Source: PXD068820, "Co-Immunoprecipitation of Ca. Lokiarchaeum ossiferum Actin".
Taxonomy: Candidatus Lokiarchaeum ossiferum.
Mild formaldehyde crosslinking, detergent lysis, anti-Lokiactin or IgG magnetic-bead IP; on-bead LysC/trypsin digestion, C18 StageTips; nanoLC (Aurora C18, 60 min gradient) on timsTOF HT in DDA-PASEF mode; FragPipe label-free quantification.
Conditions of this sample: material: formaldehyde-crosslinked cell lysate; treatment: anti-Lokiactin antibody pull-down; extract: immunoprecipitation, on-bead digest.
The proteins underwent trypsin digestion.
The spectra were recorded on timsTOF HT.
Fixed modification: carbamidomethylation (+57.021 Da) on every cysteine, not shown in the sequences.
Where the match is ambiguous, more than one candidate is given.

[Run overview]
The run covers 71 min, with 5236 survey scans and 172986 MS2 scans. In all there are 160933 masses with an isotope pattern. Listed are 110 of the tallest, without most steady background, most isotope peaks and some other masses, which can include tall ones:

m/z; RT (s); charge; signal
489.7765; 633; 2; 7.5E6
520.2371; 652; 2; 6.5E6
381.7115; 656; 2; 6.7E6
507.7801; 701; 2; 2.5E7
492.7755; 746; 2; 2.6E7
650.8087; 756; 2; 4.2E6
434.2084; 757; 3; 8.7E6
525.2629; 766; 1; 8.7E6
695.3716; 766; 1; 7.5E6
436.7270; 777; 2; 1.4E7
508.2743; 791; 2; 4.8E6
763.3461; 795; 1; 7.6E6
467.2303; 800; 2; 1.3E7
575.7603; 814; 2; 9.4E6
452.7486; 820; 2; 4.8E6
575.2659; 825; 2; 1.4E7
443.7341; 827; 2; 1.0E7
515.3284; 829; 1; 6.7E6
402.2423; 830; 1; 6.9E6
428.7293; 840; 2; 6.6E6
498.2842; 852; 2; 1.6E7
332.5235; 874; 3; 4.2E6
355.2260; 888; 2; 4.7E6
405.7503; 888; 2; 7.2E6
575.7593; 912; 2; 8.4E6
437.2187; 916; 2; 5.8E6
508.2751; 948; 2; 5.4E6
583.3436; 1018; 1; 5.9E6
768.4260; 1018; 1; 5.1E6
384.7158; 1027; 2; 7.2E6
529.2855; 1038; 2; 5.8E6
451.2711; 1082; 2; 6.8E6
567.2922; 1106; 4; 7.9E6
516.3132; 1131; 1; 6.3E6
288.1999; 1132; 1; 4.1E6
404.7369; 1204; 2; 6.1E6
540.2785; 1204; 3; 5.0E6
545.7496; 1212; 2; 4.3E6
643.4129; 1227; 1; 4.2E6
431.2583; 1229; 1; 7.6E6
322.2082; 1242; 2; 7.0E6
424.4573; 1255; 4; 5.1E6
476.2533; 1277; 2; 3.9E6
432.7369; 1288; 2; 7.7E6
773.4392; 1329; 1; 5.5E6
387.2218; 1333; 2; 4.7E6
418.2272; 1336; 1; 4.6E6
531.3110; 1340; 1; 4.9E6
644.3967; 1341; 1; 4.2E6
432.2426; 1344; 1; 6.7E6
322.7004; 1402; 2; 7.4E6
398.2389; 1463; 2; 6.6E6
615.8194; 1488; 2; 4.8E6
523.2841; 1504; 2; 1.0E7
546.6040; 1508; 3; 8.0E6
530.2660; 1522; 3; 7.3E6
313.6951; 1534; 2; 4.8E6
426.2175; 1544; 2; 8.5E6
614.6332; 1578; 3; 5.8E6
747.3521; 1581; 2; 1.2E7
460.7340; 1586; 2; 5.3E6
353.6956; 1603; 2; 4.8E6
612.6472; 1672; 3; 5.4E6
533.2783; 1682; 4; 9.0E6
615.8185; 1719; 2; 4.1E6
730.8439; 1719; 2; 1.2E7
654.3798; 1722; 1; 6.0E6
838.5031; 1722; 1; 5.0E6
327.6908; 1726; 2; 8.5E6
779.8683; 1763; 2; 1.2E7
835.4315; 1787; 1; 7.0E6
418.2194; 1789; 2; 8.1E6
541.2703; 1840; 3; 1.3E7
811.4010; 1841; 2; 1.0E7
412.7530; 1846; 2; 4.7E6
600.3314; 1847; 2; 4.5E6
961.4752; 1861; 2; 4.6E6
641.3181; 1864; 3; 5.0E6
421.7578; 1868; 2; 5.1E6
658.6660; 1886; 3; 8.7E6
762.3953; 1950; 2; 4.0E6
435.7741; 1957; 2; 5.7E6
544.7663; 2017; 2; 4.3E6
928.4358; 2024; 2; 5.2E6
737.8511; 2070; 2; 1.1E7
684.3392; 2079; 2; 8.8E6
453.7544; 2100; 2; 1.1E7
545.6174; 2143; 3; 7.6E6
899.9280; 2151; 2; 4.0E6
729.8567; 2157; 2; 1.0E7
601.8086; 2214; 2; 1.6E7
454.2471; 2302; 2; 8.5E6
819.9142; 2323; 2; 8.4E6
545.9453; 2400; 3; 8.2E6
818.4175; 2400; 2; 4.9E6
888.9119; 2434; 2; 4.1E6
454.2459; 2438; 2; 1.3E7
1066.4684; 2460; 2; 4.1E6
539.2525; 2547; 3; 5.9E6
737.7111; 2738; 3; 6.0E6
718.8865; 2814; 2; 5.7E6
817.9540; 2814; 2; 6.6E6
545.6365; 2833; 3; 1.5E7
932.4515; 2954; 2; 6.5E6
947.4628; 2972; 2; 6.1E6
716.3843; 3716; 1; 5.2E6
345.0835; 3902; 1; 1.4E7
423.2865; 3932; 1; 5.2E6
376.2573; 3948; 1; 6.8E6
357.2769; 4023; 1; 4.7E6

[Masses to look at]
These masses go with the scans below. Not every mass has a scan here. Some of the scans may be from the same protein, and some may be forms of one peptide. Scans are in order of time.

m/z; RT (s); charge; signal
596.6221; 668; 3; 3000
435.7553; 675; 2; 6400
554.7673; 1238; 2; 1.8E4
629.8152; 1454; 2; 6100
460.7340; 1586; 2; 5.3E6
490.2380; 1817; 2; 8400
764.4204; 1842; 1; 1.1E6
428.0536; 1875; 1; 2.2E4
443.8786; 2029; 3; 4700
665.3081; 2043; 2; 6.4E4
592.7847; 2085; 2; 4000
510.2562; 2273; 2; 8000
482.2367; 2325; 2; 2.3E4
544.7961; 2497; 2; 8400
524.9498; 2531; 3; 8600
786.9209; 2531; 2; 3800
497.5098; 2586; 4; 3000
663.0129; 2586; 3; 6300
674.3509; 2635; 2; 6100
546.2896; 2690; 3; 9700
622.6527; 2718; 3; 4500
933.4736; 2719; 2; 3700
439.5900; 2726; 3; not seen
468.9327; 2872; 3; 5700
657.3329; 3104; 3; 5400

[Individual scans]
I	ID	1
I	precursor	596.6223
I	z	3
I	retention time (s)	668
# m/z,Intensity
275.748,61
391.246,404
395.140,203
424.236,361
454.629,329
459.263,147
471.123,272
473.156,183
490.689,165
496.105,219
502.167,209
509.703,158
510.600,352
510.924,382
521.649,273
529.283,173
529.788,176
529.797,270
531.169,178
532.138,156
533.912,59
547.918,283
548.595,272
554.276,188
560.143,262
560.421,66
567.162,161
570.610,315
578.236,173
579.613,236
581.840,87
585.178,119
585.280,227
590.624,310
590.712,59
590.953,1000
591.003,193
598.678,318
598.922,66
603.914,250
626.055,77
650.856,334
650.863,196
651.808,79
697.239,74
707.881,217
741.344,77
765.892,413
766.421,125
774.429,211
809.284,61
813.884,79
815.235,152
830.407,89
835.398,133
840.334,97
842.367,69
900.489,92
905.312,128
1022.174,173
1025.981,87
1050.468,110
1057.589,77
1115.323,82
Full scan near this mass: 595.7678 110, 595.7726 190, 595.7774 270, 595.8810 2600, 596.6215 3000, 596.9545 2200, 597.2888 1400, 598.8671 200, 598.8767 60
Candidate: unidentified

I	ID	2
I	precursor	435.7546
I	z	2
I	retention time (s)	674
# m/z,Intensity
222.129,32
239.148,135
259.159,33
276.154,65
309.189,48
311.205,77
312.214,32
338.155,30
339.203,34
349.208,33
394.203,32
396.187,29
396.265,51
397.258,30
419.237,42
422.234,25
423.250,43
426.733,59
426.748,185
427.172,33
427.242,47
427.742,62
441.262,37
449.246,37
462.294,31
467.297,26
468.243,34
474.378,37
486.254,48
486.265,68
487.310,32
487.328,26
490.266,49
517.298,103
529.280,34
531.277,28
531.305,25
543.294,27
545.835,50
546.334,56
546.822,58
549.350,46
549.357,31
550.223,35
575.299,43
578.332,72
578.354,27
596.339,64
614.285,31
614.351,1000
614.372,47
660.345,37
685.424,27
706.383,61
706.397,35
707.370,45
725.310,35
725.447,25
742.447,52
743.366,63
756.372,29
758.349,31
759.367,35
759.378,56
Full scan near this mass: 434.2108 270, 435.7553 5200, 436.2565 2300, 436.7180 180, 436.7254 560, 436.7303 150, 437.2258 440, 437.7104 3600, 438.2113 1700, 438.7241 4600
Candidate: QKPGAIEK
P(correct): 95%
Could also be: none found
Peak assignments:
276.15,y2
517.30,y5
614.35,y6
742.45,y7
222.13,y4-NH3++
596.34,y6-H2O
239.15,b2-H2O
394.20,b4-NH3
578.33,b6-NH3
706.38,b7-H2O
707.37,b7-NH3
426.75,precursor-H2O++
427.24,precursor-NH3++
339.20,PGAI internal
468.24,PGAIE internal

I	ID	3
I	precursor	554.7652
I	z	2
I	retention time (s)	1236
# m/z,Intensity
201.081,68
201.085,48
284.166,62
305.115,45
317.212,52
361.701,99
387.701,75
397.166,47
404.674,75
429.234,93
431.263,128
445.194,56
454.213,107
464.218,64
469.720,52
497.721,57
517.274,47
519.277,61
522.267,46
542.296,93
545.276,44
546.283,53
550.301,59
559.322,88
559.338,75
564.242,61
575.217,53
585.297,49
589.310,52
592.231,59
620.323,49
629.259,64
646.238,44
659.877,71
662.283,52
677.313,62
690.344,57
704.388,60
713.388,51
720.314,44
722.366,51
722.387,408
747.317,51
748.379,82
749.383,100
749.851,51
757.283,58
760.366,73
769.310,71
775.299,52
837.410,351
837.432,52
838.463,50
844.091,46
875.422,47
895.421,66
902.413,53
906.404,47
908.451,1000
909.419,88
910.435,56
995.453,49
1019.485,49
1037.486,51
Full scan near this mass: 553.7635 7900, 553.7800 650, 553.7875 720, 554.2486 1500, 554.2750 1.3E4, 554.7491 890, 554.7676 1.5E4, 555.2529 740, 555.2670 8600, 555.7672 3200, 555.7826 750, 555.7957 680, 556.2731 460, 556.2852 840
Candidate: AEADYQNAVK
P(correct): 99%
Could also be: none found
Peak assignments:
317.21,y3
431.26,y4
559.32,y5
722.39,y6
361.70,y6++
837.41,y7
908.45,y8
1037.49,y9
201.09,b2
542.30,y5-NH3
1019.49,y9-H2O
775.30,b7-NH3

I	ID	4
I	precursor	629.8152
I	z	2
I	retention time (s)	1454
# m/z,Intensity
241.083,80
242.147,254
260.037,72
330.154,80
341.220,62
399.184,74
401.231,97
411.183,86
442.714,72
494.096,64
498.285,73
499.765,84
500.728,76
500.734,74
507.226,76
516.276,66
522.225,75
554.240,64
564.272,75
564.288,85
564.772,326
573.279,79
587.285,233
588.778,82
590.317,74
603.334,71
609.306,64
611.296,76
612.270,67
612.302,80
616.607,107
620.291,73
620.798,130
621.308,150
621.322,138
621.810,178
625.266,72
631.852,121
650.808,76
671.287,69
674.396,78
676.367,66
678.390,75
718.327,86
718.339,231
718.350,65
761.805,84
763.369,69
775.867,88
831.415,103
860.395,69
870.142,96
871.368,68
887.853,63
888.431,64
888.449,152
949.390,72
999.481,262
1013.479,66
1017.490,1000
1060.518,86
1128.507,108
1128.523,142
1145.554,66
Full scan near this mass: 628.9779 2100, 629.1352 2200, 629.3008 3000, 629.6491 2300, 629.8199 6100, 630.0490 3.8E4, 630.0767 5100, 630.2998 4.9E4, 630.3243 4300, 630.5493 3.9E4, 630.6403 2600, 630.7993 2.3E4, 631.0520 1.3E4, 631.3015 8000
Candidate: IQEGLDDNQVK
P(correct): 99%
Could also be: none found
Peak assignments:
718.34,y6
831.42,y7
888.45,y8
1017.49,y9
1145.55,y10
573.28,y10++
242.15,b2
999.48,y9-H2O
500.73,y9-NH3++
1128.52,y10-NH3
564.27,y10-H2O++
564.77,y10-NH3++
411.18,b4-NH3
621.31,precursor-NH3++
621.81,precursor-NH3++ M+1

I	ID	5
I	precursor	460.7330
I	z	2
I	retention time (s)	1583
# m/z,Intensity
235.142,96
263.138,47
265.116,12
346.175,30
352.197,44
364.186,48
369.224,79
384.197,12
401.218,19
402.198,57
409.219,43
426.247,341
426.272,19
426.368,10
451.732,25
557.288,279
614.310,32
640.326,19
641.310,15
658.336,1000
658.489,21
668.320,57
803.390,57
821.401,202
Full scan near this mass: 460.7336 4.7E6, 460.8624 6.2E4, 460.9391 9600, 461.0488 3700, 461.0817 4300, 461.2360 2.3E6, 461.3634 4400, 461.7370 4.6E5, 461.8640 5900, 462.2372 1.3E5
Candidate: VYTMGPPR
P(correct): 99%
Could also be: none found
Peak assignments:
369.22,y3
426.25,y4
557.29,y5
658.34,y6
821.40,y7
263.14,b2
364.19,b3
352.20,y3-NH3
409.22,y4-NH3
640.33,y6-H2O
641.31,y6-NH3
803.39,y7-H2O
402.20,y7-H2O++
346.18,b3-H2O
235.14,a2
451.73,precursor-H2O++

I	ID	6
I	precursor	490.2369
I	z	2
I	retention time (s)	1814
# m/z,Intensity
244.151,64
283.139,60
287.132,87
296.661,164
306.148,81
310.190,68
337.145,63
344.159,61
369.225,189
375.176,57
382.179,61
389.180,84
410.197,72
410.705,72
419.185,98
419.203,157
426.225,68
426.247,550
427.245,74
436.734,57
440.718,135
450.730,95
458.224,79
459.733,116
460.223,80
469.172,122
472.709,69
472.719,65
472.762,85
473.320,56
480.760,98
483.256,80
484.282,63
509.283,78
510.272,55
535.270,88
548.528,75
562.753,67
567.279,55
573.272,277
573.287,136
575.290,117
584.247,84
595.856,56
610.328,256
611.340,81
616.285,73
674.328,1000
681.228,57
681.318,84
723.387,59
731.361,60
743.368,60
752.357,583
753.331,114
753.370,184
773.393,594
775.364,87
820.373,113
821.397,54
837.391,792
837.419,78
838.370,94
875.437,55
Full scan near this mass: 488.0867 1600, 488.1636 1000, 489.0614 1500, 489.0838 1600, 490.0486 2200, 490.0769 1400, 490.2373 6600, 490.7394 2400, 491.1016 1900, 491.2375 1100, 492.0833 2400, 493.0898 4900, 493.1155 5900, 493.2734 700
Candidate: [+43.0058]-VYTM[+15.9949]GPPR
P(correct): 85%
Could also be: none found
Peak assignments:
369.23,y3
426.25,y4
573.29,y5
674.33,y6
837.39,y7
419.20,y7++
306.15,b2
509.28,y5-CH4SO
773.39,y7-CH4SO
820.37,y7-NH3
410.20,y7-H2O++
389.18,b3-H2O

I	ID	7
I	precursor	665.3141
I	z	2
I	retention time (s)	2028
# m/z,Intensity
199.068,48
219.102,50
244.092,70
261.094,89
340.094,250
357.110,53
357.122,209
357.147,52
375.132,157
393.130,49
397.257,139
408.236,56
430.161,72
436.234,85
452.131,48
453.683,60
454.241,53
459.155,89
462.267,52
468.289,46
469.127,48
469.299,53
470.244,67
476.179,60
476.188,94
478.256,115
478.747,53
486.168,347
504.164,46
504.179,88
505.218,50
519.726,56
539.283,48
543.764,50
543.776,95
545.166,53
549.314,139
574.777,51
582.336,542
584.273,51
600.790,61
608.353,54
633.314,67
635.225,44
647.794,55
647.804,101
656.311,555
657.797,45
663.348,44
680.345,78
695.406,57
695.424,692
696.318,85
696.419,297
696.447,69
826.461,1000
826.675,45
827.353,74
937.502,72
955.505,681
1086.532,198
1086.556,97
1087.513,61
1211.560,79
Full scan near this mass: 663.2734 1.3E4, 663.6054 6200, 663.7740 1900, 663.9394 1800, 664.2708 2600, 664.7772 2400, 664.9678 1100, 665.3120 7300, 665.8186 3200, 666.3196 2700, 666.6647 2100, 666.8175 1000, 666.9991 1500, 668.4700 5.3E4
Candidate: ENMEMLNAHLK
P(correct): 99%
Could also be: none found
Peak assignments:
397.26,y3
468.29,y4
582.34,y5
695.42,y6
826.46,y7
955.51,y8
478.26,y8++
1086.53,y9
543.78,y9++
600.79,y10++
244.09,b2
375.13,b3
504.18,b4
635.23,b5
937.50,y8-H2O
357.12,b3-H2O
486.17,b4-H2O
476.18,a4
656.31,precursor-H2O++
505.22,MEML internal

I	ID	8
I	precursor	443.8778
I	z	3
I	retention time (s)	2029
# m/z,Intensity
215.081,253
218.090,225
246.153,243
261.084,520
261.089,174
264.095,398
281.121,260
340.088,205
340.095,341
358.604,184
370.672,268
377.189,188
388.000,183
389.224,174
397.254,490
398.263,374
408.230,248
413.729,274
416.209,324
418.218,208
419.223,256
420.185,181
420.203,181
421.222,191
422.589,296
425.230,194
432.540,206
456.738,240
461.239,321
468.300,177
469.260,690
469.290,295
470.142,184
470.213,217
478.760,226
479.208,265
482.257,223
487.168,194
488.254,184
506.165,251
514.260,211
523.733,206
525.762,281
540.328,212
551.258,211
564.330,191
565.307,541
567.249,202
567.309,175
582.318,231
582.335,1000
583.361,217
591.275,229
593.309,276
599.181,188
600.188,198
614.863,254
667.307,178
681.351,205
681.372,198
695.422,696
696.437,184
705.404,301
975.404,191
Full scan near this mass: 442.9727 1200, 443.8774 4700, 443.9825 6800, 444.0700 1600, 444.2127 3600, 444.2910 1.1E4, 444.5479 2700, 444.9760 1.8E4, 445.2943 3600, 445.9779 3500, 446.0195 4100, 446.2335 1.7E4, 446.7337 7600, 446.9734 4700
The same neutral mass as scan 7, in a different charge state and at about the same time. Recurring here: that scan's y3, y4, y5 and y6.
Candidate: ENMEMLNAHLK
P(correct): 98%
Could also be: none found
Peak assignments:
397.25,y3
468.30,y4
582.34,y5
695.42,y6
413.73,y7++
565.31,y5-NH3

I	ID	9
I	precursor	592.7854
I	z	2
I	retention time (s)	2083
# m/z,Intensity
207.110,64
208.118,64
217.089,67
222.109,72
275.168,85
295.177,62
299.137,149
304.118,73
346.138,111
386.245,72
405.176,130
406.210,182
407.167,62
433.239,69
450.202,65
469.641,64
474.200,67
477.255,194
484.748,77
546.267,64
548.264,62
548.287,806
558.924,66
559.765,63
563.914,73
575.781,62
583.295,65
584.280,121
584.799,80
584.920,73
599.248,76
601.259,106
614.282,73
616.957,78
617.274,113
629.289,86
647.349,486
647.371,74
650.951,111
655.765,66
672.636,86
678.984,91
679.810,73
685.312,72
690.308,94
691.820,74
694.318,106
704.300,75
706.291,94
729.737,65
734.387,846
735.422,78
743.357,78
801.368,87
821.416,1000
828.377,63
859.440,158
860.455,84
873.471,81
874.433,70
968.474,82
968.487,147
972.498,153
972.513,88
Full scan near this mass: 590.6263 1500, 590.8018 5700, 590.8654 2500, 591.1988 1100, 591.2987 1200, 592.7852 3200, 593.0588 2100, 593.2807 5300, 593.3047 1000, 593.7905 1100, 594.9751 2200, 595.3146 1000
Candidate: ESFSSVAAQMK
P(correct): 99%
Could also be: none found
Peak assignments:
406.21,y3
477.26,y4
548.29,y5
647.35,y6
734.39,y7
821.42,y8
968.49,y9
484.75,y9++
346.14,b3-H2O
690.31,b7-H2O
584.28,precursor-NH3++

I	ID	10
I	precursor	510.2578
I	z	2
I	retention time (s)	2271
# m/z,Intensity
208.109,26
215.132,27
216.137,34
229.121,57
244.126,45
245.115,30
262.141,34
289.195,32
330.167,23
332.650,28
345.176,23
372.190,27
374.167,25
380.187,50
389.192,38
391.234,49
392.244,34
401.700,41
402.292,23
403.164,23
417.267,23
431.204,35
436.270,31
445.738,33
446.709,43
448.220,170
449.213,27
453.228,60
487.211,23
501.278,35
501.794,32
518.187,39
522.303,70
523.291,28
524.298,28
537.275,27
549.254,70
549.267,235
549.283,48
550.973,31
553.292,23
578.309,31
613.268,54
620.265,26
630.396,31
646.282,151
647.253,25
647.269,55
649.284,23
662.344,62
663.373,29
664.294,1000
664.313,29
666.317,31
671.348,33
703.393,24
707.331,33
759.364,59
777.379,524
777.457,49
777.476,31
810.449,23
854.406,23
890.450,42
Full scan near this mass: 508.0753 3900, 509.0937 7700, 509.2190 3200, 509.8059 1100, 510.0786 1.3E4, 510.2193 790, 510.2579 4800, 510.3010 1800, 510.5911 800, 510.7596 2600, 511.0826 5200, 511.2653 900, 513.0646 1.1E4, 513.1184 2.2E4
Candidate: ELIDTWDK
P(correct): 99%
Could also be: none found
Peak assignments:
262.14,y2
448.22,y3
549.27,y4
664.29,y5
332.65,y5++
777.38,y6
389.19,y6++
445.74,y7++
244.13,y2-H2O
245.12,y2-NH3
646.28,y5-H2O
647.27,y5-NH3
759.36,y6-H2O
380.19,y6-H2O++
229.12,ID internal
330.17,IDT internal
403.16,DTW internal
518.19,DTWD internal

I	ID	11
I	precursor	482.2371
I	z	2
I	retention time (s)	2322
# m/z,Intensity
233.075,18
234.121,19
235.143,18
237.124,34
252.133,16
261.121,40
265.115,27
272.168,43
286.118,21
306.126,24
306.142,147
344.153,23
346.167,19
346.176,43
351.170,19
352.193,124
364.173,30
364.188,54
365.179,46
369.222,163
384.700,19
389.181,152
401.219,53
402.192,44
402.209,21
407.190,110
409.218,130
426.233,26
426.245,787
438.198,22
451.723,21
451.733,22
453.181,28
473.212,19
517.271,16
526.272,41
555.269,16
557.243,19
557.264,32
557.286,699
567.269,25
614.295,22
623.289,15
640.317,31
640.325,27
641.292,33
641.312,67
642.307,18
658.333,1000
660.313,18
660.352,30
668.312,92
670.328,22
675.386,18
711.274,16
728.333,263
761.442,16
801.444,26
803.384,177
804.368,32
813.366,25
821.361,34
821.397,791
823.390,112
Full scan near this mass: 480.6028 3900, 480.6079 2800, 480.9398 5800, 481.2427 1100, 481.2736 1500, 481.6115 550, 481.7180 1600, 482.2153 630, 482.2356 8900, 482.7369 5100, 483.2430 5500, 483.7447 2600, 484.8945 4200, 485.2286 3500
Compared with scan 6, the neutral mass is about 16.00 Da lighter. Recurring here: scan 6's b2, y3 and y4. Moved by the same mass: scan 6's y5 to 557.29, y6 to 658.33, y7 to 821.40.
Candidate: [+43.0058]-VYTMGPPR
P(correct): 85%
Could also be: none found
Peak assignments:
272.17,y2
369.22,y3
426.25,y4
557.29,y5
658.33,y6
821.40,y7
306.14,b2
407.19,b3
352.19,y3-NH3
409.22,y4-NH3
640.33,y6-H2O
641.31,y6-NH3
803.38,y7-H2O
804.37,y7-NH3
402.19,y7-H2O++
389.18,b3-H2O
237.12,YT-CO internal
252.13,GPP internal
265.12,YT internal
286.12,MGP internal
453.18,YTMG internal

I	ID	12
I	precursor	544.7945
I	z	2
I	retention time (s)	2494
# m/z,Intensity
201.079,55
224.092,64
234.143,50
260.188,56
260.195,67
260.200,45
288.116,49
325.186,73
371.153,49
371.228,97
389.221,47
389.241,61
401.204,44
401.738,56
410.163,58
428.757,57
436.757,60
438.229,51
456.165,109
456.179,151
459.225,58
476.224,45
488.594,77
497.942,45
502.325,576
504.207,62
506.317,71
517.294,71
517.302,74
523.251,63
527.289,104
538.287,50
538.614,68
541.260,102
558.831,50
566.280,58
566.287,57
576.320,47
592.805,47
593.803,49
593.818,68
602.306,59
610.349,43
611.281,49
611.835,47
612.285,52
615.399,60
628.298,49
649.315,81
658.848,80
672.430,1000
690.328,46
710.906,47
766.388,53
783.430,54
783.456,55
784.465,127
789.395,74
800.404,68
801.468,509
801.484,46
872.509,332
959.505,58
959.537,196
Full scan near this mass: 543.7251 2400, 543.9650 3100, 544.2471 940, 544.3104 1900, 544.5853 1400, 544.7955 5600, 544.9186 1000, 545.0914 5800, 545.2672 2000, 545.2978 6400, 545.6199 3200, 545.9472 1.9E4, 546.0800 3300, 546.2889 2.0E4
Candidate: ESAEGILELK
P(correct): 99%
Could also be: none found
Peak assignments:
260.20,y2
389.24,y3
502.33,y4
615.40,y5
672.43,y6
801.47,y7
872.51,y8
436.76,y8++
959.54,y9
288.12,b3
371.23,y3-H2O
783.46,y7-H2O
456.18,b5-H2O

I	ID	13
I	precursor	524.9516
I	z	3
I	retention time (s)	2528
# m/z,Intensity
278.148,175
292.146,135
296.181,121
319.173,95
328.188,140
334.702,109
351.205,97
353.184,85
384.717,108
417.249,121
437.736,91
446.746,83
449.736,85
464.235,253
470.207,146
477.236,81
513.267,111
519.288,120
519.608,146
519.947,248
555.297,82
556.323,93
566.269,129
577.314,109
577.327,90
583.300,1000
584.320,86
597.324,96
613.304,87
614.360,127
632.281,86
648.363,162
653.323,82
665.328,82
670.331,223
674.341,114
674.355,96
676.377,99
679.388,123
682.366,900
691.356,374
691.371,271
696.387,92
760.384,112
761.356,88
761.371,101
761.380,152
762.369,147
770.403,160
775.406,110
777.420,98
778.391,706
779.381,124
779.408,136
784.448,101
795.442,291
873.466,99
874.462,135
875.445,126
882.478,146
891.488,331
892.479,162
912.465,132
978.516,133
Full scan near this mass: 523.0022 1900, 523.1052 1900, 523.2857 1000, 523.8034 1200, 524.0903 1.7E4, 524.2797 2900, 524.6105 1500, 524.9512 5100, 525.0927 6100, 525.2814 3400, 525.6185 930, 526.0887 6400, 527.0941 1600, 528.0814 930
Candidate: GFHQIVLSNLTDTK
P(correct): 99%
Could also be: none found
Peak assignments:
464.24,y4
577.31,y5
691.36,y6
778.39,y7
891.49,y8
470.21,b4
583.30,b5
682.37,b6
795.44,b7
882.48,b8
555.30,b10++
674.34,y6-NH3
760.38,y7-H2O
761.37,y7-NH3
873.47,y8-H2O
874.46,y8-NH3
437.74,y8-NH3++
676.38,y12-NH3++
566.27,b5-NH3
665.33,b6-NH3
978.52,b9-H2O
597.32,b11-NH3++

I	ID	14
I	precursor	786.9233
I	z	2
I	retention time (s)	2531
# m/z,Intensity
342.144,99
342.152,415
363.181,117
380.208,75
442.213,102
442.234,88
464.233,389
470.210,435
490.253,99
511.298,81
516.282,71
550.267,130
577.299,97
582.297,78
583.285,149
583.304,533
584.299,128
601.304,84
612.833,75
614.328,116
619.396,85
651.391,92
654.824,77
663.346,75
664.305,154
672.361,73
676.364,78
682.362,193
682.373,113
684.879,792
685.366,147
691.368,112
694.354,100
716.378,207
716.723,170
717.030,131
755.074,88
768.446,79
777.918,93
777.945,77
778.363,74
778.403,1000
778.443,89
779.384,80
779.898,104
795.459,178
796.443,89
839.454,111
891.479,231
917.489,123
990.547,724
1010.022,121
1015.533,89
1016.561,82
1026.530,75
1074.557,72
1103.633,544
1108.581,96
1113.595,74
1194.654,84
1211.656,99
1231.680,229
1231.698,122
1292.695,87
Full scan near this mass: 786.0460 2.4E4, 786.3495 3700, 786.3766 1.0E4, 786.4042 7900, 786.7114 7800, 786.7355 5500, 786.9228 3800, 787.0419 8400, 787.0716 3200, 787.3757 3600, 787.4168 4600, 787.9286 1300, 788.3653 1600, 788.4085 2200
The same neutral mass as scan 13, at another charge and at about the same time. Shared peaks include that scan's b4, b5, b6, b7, y4, y6, y7 and y8.
Candidate: GFHQIVLSNLTDTK
P(correct): 99%
Could also be: none found
Peak assignments:
363.18,y3
464.23,y4
691.37,y6
778.40,y7
891.48,y8
990.55,y9
1103.63,y10
1231.70,y11
684.88,y12++
342.15,b3
470.21,b4
583.30,b5
682.36,b6
795.46,b7
663.35,b12++
676.36,y12-NH3++
490.25,b9-NH3++
654.82,b12-NH3++
777.92,precursor-H2O++

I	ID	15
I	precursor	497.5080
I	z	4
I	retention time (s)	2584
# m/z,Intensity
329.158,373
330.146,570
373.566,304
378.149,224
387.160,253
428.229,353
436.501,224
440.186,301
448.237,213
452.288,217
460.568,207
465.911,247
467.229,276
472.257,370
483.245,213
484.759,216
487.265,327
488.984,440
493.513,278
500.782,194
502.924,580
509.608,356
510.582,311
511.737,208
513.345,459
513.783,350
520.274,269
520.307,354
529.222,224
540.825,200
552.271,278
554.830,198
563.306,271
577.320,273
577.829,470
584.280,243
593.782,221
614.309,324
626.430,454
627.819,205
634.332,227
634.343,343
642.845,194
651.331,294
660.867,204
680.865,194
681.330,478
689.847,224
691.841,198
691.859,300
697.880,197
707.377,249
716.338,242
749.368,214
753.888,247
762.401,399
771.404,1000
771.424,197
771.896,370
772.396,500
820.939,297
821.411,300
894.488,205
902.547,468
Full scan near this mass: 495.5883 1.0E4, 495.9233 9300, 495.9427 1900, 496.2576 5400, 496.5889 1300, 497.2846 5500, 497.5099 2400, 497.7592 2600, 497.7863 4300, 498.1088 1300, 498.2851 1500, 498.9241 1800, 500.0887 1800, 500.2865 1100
Candidate: QAFVEQMNHEFIRPLK
P(correct): 99%
Could also be: none found
Peak assignments:
513.35,y4
626.43,y5
902.55,y7
520.31,y8++
577.32,y9++
642.85,y10++
771.40,y12++
820.94,y13++
614.31,b15+++
634.33,y10-NH3++
697.88,y11-H2O++
762.40,y12-H2O++
329.16,b3-H2O
330.15,b3-NH3
428.23,b4-H2O

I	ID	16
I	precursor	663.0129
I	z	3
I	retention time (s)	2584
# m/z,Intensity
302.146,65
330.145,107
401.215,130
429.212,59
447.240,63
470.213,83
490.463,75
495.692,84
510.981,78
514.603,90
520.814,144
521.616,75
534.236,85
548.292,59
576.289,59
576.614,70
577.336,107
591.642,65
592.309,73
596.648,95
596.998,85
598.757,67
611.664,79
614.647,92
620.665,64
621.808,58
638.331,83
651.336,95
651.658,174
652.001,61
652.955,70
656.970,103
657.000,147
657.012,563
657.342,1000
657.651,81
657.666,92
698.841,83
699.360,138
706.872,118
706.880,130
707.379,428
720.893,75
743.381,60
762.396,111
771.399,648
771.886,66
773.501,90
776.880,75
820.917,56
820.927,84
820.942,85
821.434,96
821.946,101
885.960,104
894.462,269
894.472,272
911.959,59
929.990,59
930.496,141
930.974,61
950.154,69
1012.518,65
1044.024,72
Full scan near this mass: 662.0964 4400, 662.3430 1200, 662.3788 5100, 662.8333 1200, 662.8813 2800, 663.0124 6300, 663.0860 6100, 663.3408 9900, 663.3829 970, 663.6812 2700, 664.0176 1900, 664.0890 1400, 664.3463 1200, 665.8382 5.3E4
Candidate: QAFVEQMNHEFIRPLK
P(correct): 90%
Could also be: none found
Peak assignments:
773.50,y6
577.34,y9++
706.88,y11++
771.40,y12++
820.93,y13++
894.46,y14++
596.65,y14+++
929.99,y15++
762.40,y12-H2O++
885.96,y14-NH3++
330.15,b3-NH3
429.21,b4-NH3
534.24,b9-H2O++
598.76,b10-H2O++
911.96,b15-H2O++
657.01,precursor-H2O+++
657.34,precursor-NH3+++
821.43,y13++ M+1

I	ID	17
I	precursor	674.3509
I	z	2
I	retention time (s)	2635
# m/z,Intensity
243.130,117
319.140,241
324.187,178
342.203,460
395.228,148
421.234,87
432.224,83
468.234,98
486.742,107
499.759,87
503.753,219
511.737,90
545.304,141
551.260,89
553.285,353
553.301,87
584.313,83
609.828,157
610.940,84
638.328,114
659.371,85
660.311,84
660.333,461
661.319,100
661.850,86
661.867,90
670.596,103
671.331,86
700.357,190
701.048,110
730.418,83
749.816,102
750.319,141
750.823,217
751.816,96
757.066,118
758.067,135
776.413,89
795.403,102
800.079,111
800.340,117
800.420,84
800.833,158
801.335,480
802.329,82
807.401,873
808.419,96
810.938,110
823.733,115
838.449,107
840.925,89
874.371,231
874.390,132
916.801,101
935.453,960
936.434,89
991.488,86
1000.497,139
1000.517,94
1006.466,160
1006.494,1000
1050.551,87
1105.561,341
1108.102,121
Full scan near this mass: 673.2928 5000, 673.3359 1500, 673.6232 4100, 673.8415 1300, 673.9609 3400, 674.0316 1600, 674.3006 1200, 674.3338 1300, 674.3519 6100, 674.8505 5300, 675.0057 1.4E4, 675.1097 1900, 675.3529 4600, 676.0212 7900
Candidate: ELVAQFDQLER
P(correct): 99%
Could also be: none found
Peak assignments:
545.30,y4
660.33,y5
807.40,y6
935.45,y7
468.23,y7++
1006.49,y8
503.75,y8++
1105.56,y9
553.29,y9++
609.83,y10++
243.13,b2
342.20,b3
324.19,b3-H2O
395.23,b4-H2O

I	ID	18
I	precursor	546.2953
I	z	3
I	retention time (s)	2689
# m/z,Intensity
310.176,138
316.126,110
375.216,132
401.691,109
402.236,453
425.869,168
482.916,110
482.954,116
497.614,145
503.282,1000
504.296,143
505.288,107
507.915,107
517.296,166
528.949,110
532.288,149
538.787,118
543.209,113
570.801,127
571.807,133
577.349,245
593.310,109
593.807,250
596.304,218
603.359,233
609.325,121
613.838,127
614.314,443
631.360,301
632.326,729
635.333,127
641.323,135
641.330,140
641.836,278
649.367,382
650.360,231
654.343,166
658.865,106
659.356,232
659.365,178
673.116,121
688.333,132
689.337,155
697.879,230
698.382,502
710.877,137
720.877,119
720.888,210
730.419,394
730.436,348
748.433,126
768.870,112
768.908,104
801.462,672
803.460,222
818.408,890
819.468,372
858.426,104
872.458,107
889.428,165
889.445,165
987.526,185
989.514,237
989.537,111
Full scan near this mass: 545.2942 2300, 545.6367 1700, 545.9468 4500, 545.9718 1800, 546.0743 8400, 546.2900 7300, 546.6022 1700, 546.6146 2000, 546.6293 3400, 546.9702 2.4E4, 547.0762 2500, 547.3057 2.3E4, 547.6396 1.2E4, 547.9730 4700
Candidate: ELLGHVVAWETPTGK
P(correct): 99%
Could also be: none found
Peak assignments:
402.24,y4
503.28,y5
632.33,y6
818.41,y7
889.45,y8
641.33,y12++
697.88,y13++
649.37,b6
748.43,b7
819.47,b8
614.31,y6-H2O
532.29,b5-H2O
631.36,b6-H2O
730.42,b7-H2O
801.46,b8-H2O
987.53,b9-H2O
609.33,b11-H2O++

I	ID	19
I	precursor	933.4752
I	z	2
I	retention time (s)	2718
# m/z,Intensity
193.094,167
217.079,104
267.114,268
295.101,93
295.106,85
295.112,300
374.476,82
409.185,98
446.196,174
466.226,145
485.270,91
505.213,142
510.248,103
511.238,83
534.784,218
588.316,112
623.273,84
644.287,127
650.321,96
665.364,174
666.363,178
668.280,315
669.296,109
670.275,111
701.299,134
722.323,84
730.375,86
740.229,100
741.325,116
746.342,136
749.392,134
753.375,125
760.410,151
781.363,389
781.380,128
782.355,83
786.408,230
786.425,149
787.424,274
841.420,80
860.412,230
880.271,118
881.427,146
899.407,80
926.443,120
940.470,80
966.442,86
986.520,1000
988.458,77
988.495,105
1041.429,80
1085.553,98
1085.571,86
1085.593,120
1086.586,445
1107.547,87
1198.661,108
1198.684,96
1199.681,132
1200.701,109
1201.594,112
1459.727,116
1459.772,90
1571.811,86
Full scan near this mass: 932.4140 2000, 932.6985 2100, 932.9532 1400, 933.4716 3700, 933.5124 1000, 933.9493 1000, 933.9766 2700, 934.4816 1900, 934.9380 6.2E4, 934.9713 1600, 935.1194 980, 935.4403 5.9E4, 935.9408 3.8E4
Candidate: MYIEMIVPEQKEEVK
P(correct): 99%
Could also be: none found
Peak assignments:
760.41,y6
986.52,y8
1085.59,y9
1198.66,y10
665.36,y11++
1571.81,y13
786.43,y13++
295.11,b2
668.28,b5
781.36,b6
860.41,b14++
534.78,y9-NH3++
267.11,a2

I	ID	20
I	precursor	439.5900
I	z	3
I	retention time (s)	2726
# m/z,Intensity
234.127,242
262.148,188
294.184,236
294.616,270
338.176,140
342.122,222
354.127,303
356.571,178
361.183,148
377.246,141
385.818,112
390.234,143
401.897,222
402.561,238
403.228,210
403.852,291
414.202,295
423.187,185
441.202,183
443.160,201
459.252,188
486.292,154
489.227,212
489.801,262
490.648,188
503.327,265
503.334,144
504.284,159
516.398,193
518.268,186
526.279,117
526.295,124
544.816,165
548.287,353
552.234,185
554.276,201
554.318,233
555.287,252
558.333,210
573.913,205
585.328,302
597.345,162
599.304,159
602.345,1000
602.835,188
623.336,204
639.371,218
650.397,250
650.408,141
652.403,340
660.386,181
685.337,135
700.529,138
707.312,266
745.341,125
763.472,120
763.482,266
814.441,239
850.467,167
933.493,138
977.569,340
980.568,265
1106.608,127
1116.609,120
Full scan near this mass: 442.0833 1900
Candidate: LPEDVLFLSRK
P(correct): 98%
Could also be: none found
Peak assignments:
503.33,y4
650.40,y5
763.48,y6
977.57,y8
1106.61,y9
602.35,y10++
401.90,y10+++
554.28,b5
814.44,b7
544.82,y9-H2O++

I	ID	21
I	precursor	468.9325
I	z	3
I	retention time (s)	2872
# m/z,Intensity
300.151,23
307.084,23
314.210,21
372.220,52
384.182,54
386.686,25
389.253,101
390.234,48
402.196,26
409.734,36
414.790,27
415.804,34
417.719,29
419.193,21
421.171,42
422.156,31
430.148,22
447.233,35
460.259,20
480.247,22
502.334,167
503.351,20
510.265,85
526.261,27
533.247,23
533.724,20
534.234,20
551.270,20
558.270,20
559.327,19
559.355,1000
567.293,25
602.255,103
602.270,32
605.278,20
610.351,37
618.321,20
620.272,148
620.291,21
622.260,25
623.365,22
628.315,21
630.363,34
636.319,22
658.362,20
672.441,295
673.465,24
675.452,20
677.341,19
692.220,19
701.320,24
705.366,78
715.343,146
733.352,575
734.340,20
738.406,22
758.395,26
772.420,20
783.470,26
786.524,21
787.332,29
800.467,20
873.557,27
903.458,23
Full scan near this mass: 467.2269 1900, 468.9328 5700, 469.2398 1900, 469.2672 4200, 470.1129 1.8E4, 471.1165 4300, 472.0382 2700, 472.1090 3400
Candidate: KGESMSLIGLTLR
P(correct): 99%
Could also be: none found
Peak assignments:
389.25,y3
502.33,y4
559.36,y5
672.44,y6
610.35,y11++
402.20,b4
533.25,b5
620.27,b6
733.35,b7
903.46,b9
372.22,y3-NH3
384.18,b4-H2O
602.26,b6-H2O
715.34,b7-H2O
314.21,SLI internal
419.19,SMSL internal

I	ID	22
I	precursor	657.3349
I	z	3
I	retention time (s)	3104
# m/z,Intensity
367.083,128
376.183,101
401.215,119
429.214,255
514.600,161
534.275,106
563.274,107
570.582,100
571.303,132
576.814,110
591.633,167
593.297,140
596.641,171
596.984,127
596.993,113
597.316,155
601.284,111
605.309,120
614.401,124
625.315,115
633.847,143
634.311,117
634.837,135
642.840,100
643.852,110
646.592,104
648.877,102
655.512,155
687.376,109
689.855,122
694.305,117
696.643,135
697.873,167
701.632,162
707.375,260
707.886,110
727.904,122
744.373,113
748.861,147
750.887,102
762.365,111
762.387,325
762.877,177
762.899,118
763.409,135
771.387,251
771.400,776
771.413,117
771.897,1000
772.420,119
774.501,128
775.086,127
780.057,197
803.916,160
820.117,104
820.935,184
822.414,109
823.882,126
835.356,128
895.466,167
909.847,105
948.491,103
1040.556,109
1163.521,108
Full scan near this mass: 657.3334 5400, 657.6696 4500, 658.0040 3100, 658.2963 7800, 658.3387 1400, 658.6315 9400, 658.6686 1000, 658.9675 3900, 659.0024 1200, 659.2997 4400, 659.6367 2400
Relative to scan 15, this peptide measures about 17.02 Da lighter. Shared peaks include scan 15's y10++, y12++ and y13++.
Candidate: [-17.0265]-QAFVEQMNHEFIRPLK
P(correct): 60%
Could also be: none found
Peak assignments:
642.84,y10++
771.40,y12++
820.94,y13++
429.21,b4
633.85,y10-H2O++
697.87,y11-H2O++
762.39,y12-H2O++
762.88,y12-NH3++
401.22,a4
771.90,y12++ M+1

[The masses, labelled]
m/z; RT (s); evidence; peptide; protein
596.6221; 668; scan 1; unlabelled; -
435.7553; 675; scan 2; QKPGAIEK; BAR domain-containing protein (A0ABY6HYC5)
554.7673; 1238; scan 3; AEADYQNAVK; BAR domain-containing protein (A0ABY6HYC5)
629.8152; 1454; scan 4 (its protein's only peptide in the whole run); IQEGLDDNQVK; Histidine phosphatase family protein (A0ABY6HM31) (rests on one peptide)
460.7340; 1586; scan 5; VYTMGPPR; -
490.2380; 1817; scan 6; [+43.0058]-VYTM[+15.9949]GPPR; -
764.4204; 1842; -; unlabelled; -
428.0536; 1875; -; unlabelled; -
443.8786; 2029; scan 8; ENMEMLNAHLK; BAR domain-containing protein (A0ABY6HYC5)
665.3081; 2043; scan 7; ENMEMLNAHLK; BAR domain-containing protein (A0ABY6HYC5)
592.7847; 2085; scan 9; ESFSSVAAQMK; BAR domain-containing protein (A0ABY6HYC5)
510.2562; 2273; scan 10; ELIDTWDK; BAR domain-containing protein (A0ABY6HYC5)
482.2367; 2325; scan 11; [+43.0058]-VYTMGPPR; -
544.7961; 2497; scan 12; ESAEGILELK; BAR domain-containing protein (A0ABY6HYC5)
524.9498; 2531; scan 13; GFHQIVLSNLTDTK; BAR domain-containing protein (A0ABY6HYC5)
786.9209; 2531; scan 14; GFHQIVLSNLTDTK; BAR domain-containing protein (A0ABY6HYC5)
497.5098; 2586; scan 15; QAFVEQMNHEFIRPLK; BAR domain-containing protein (A0ABY6HYC5)
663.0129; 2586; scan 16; QAFVEQMNHEFIRPLK; BAR domain-containing protein (A0ABY6HYC5)
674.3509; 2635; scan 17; ELVAQFDQLER; BAR domain-containing protein (A0ABY6HYC5)
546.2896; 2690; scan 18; ELLGHVVAWETPTGK; 50S ribosomal protein L35Ae (A0ABY6I094)
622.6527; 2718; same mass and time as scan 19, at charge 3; MYIEMIVPEQKEEVK; BAR domain-containing protein (A0ABY6HYC5)
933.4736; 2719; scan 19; MYIEMIVPEQKEEVK; BAR domain-containing protein (A0ABY6HYC5)
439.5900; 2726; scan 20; LPEDVLFLSRK; rps15
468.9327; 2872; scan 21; KGESMSLIGLTLR; rps15
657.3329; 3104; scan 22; [-17.0265]-QAFVEQMNHEFIRPLK (uncertain); BAR domain-containing protein (A0ABY6HYC5), if the peptide is right

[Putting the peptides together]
- Scans 2, 3, 7, 8, 9, 10, 12, 13, 14, 15, 16, 17 and 19: 10 peptides of BAR domain-containing protein (NEF87_003839, A0ABY6HYC5). These scans cover residues 9-19, 45-54, 99-109, 139-156, 193-221, 258-268 and 310-333 of its 451 residues. Scan 22 may belong here too.
- Scans 20 and 21: 2 peptides of Small ribosomal subunit protein uS15 (rps15, A0ABY6HJY6). These scans cover residues 43-55 and 84-94 of its 151 residues.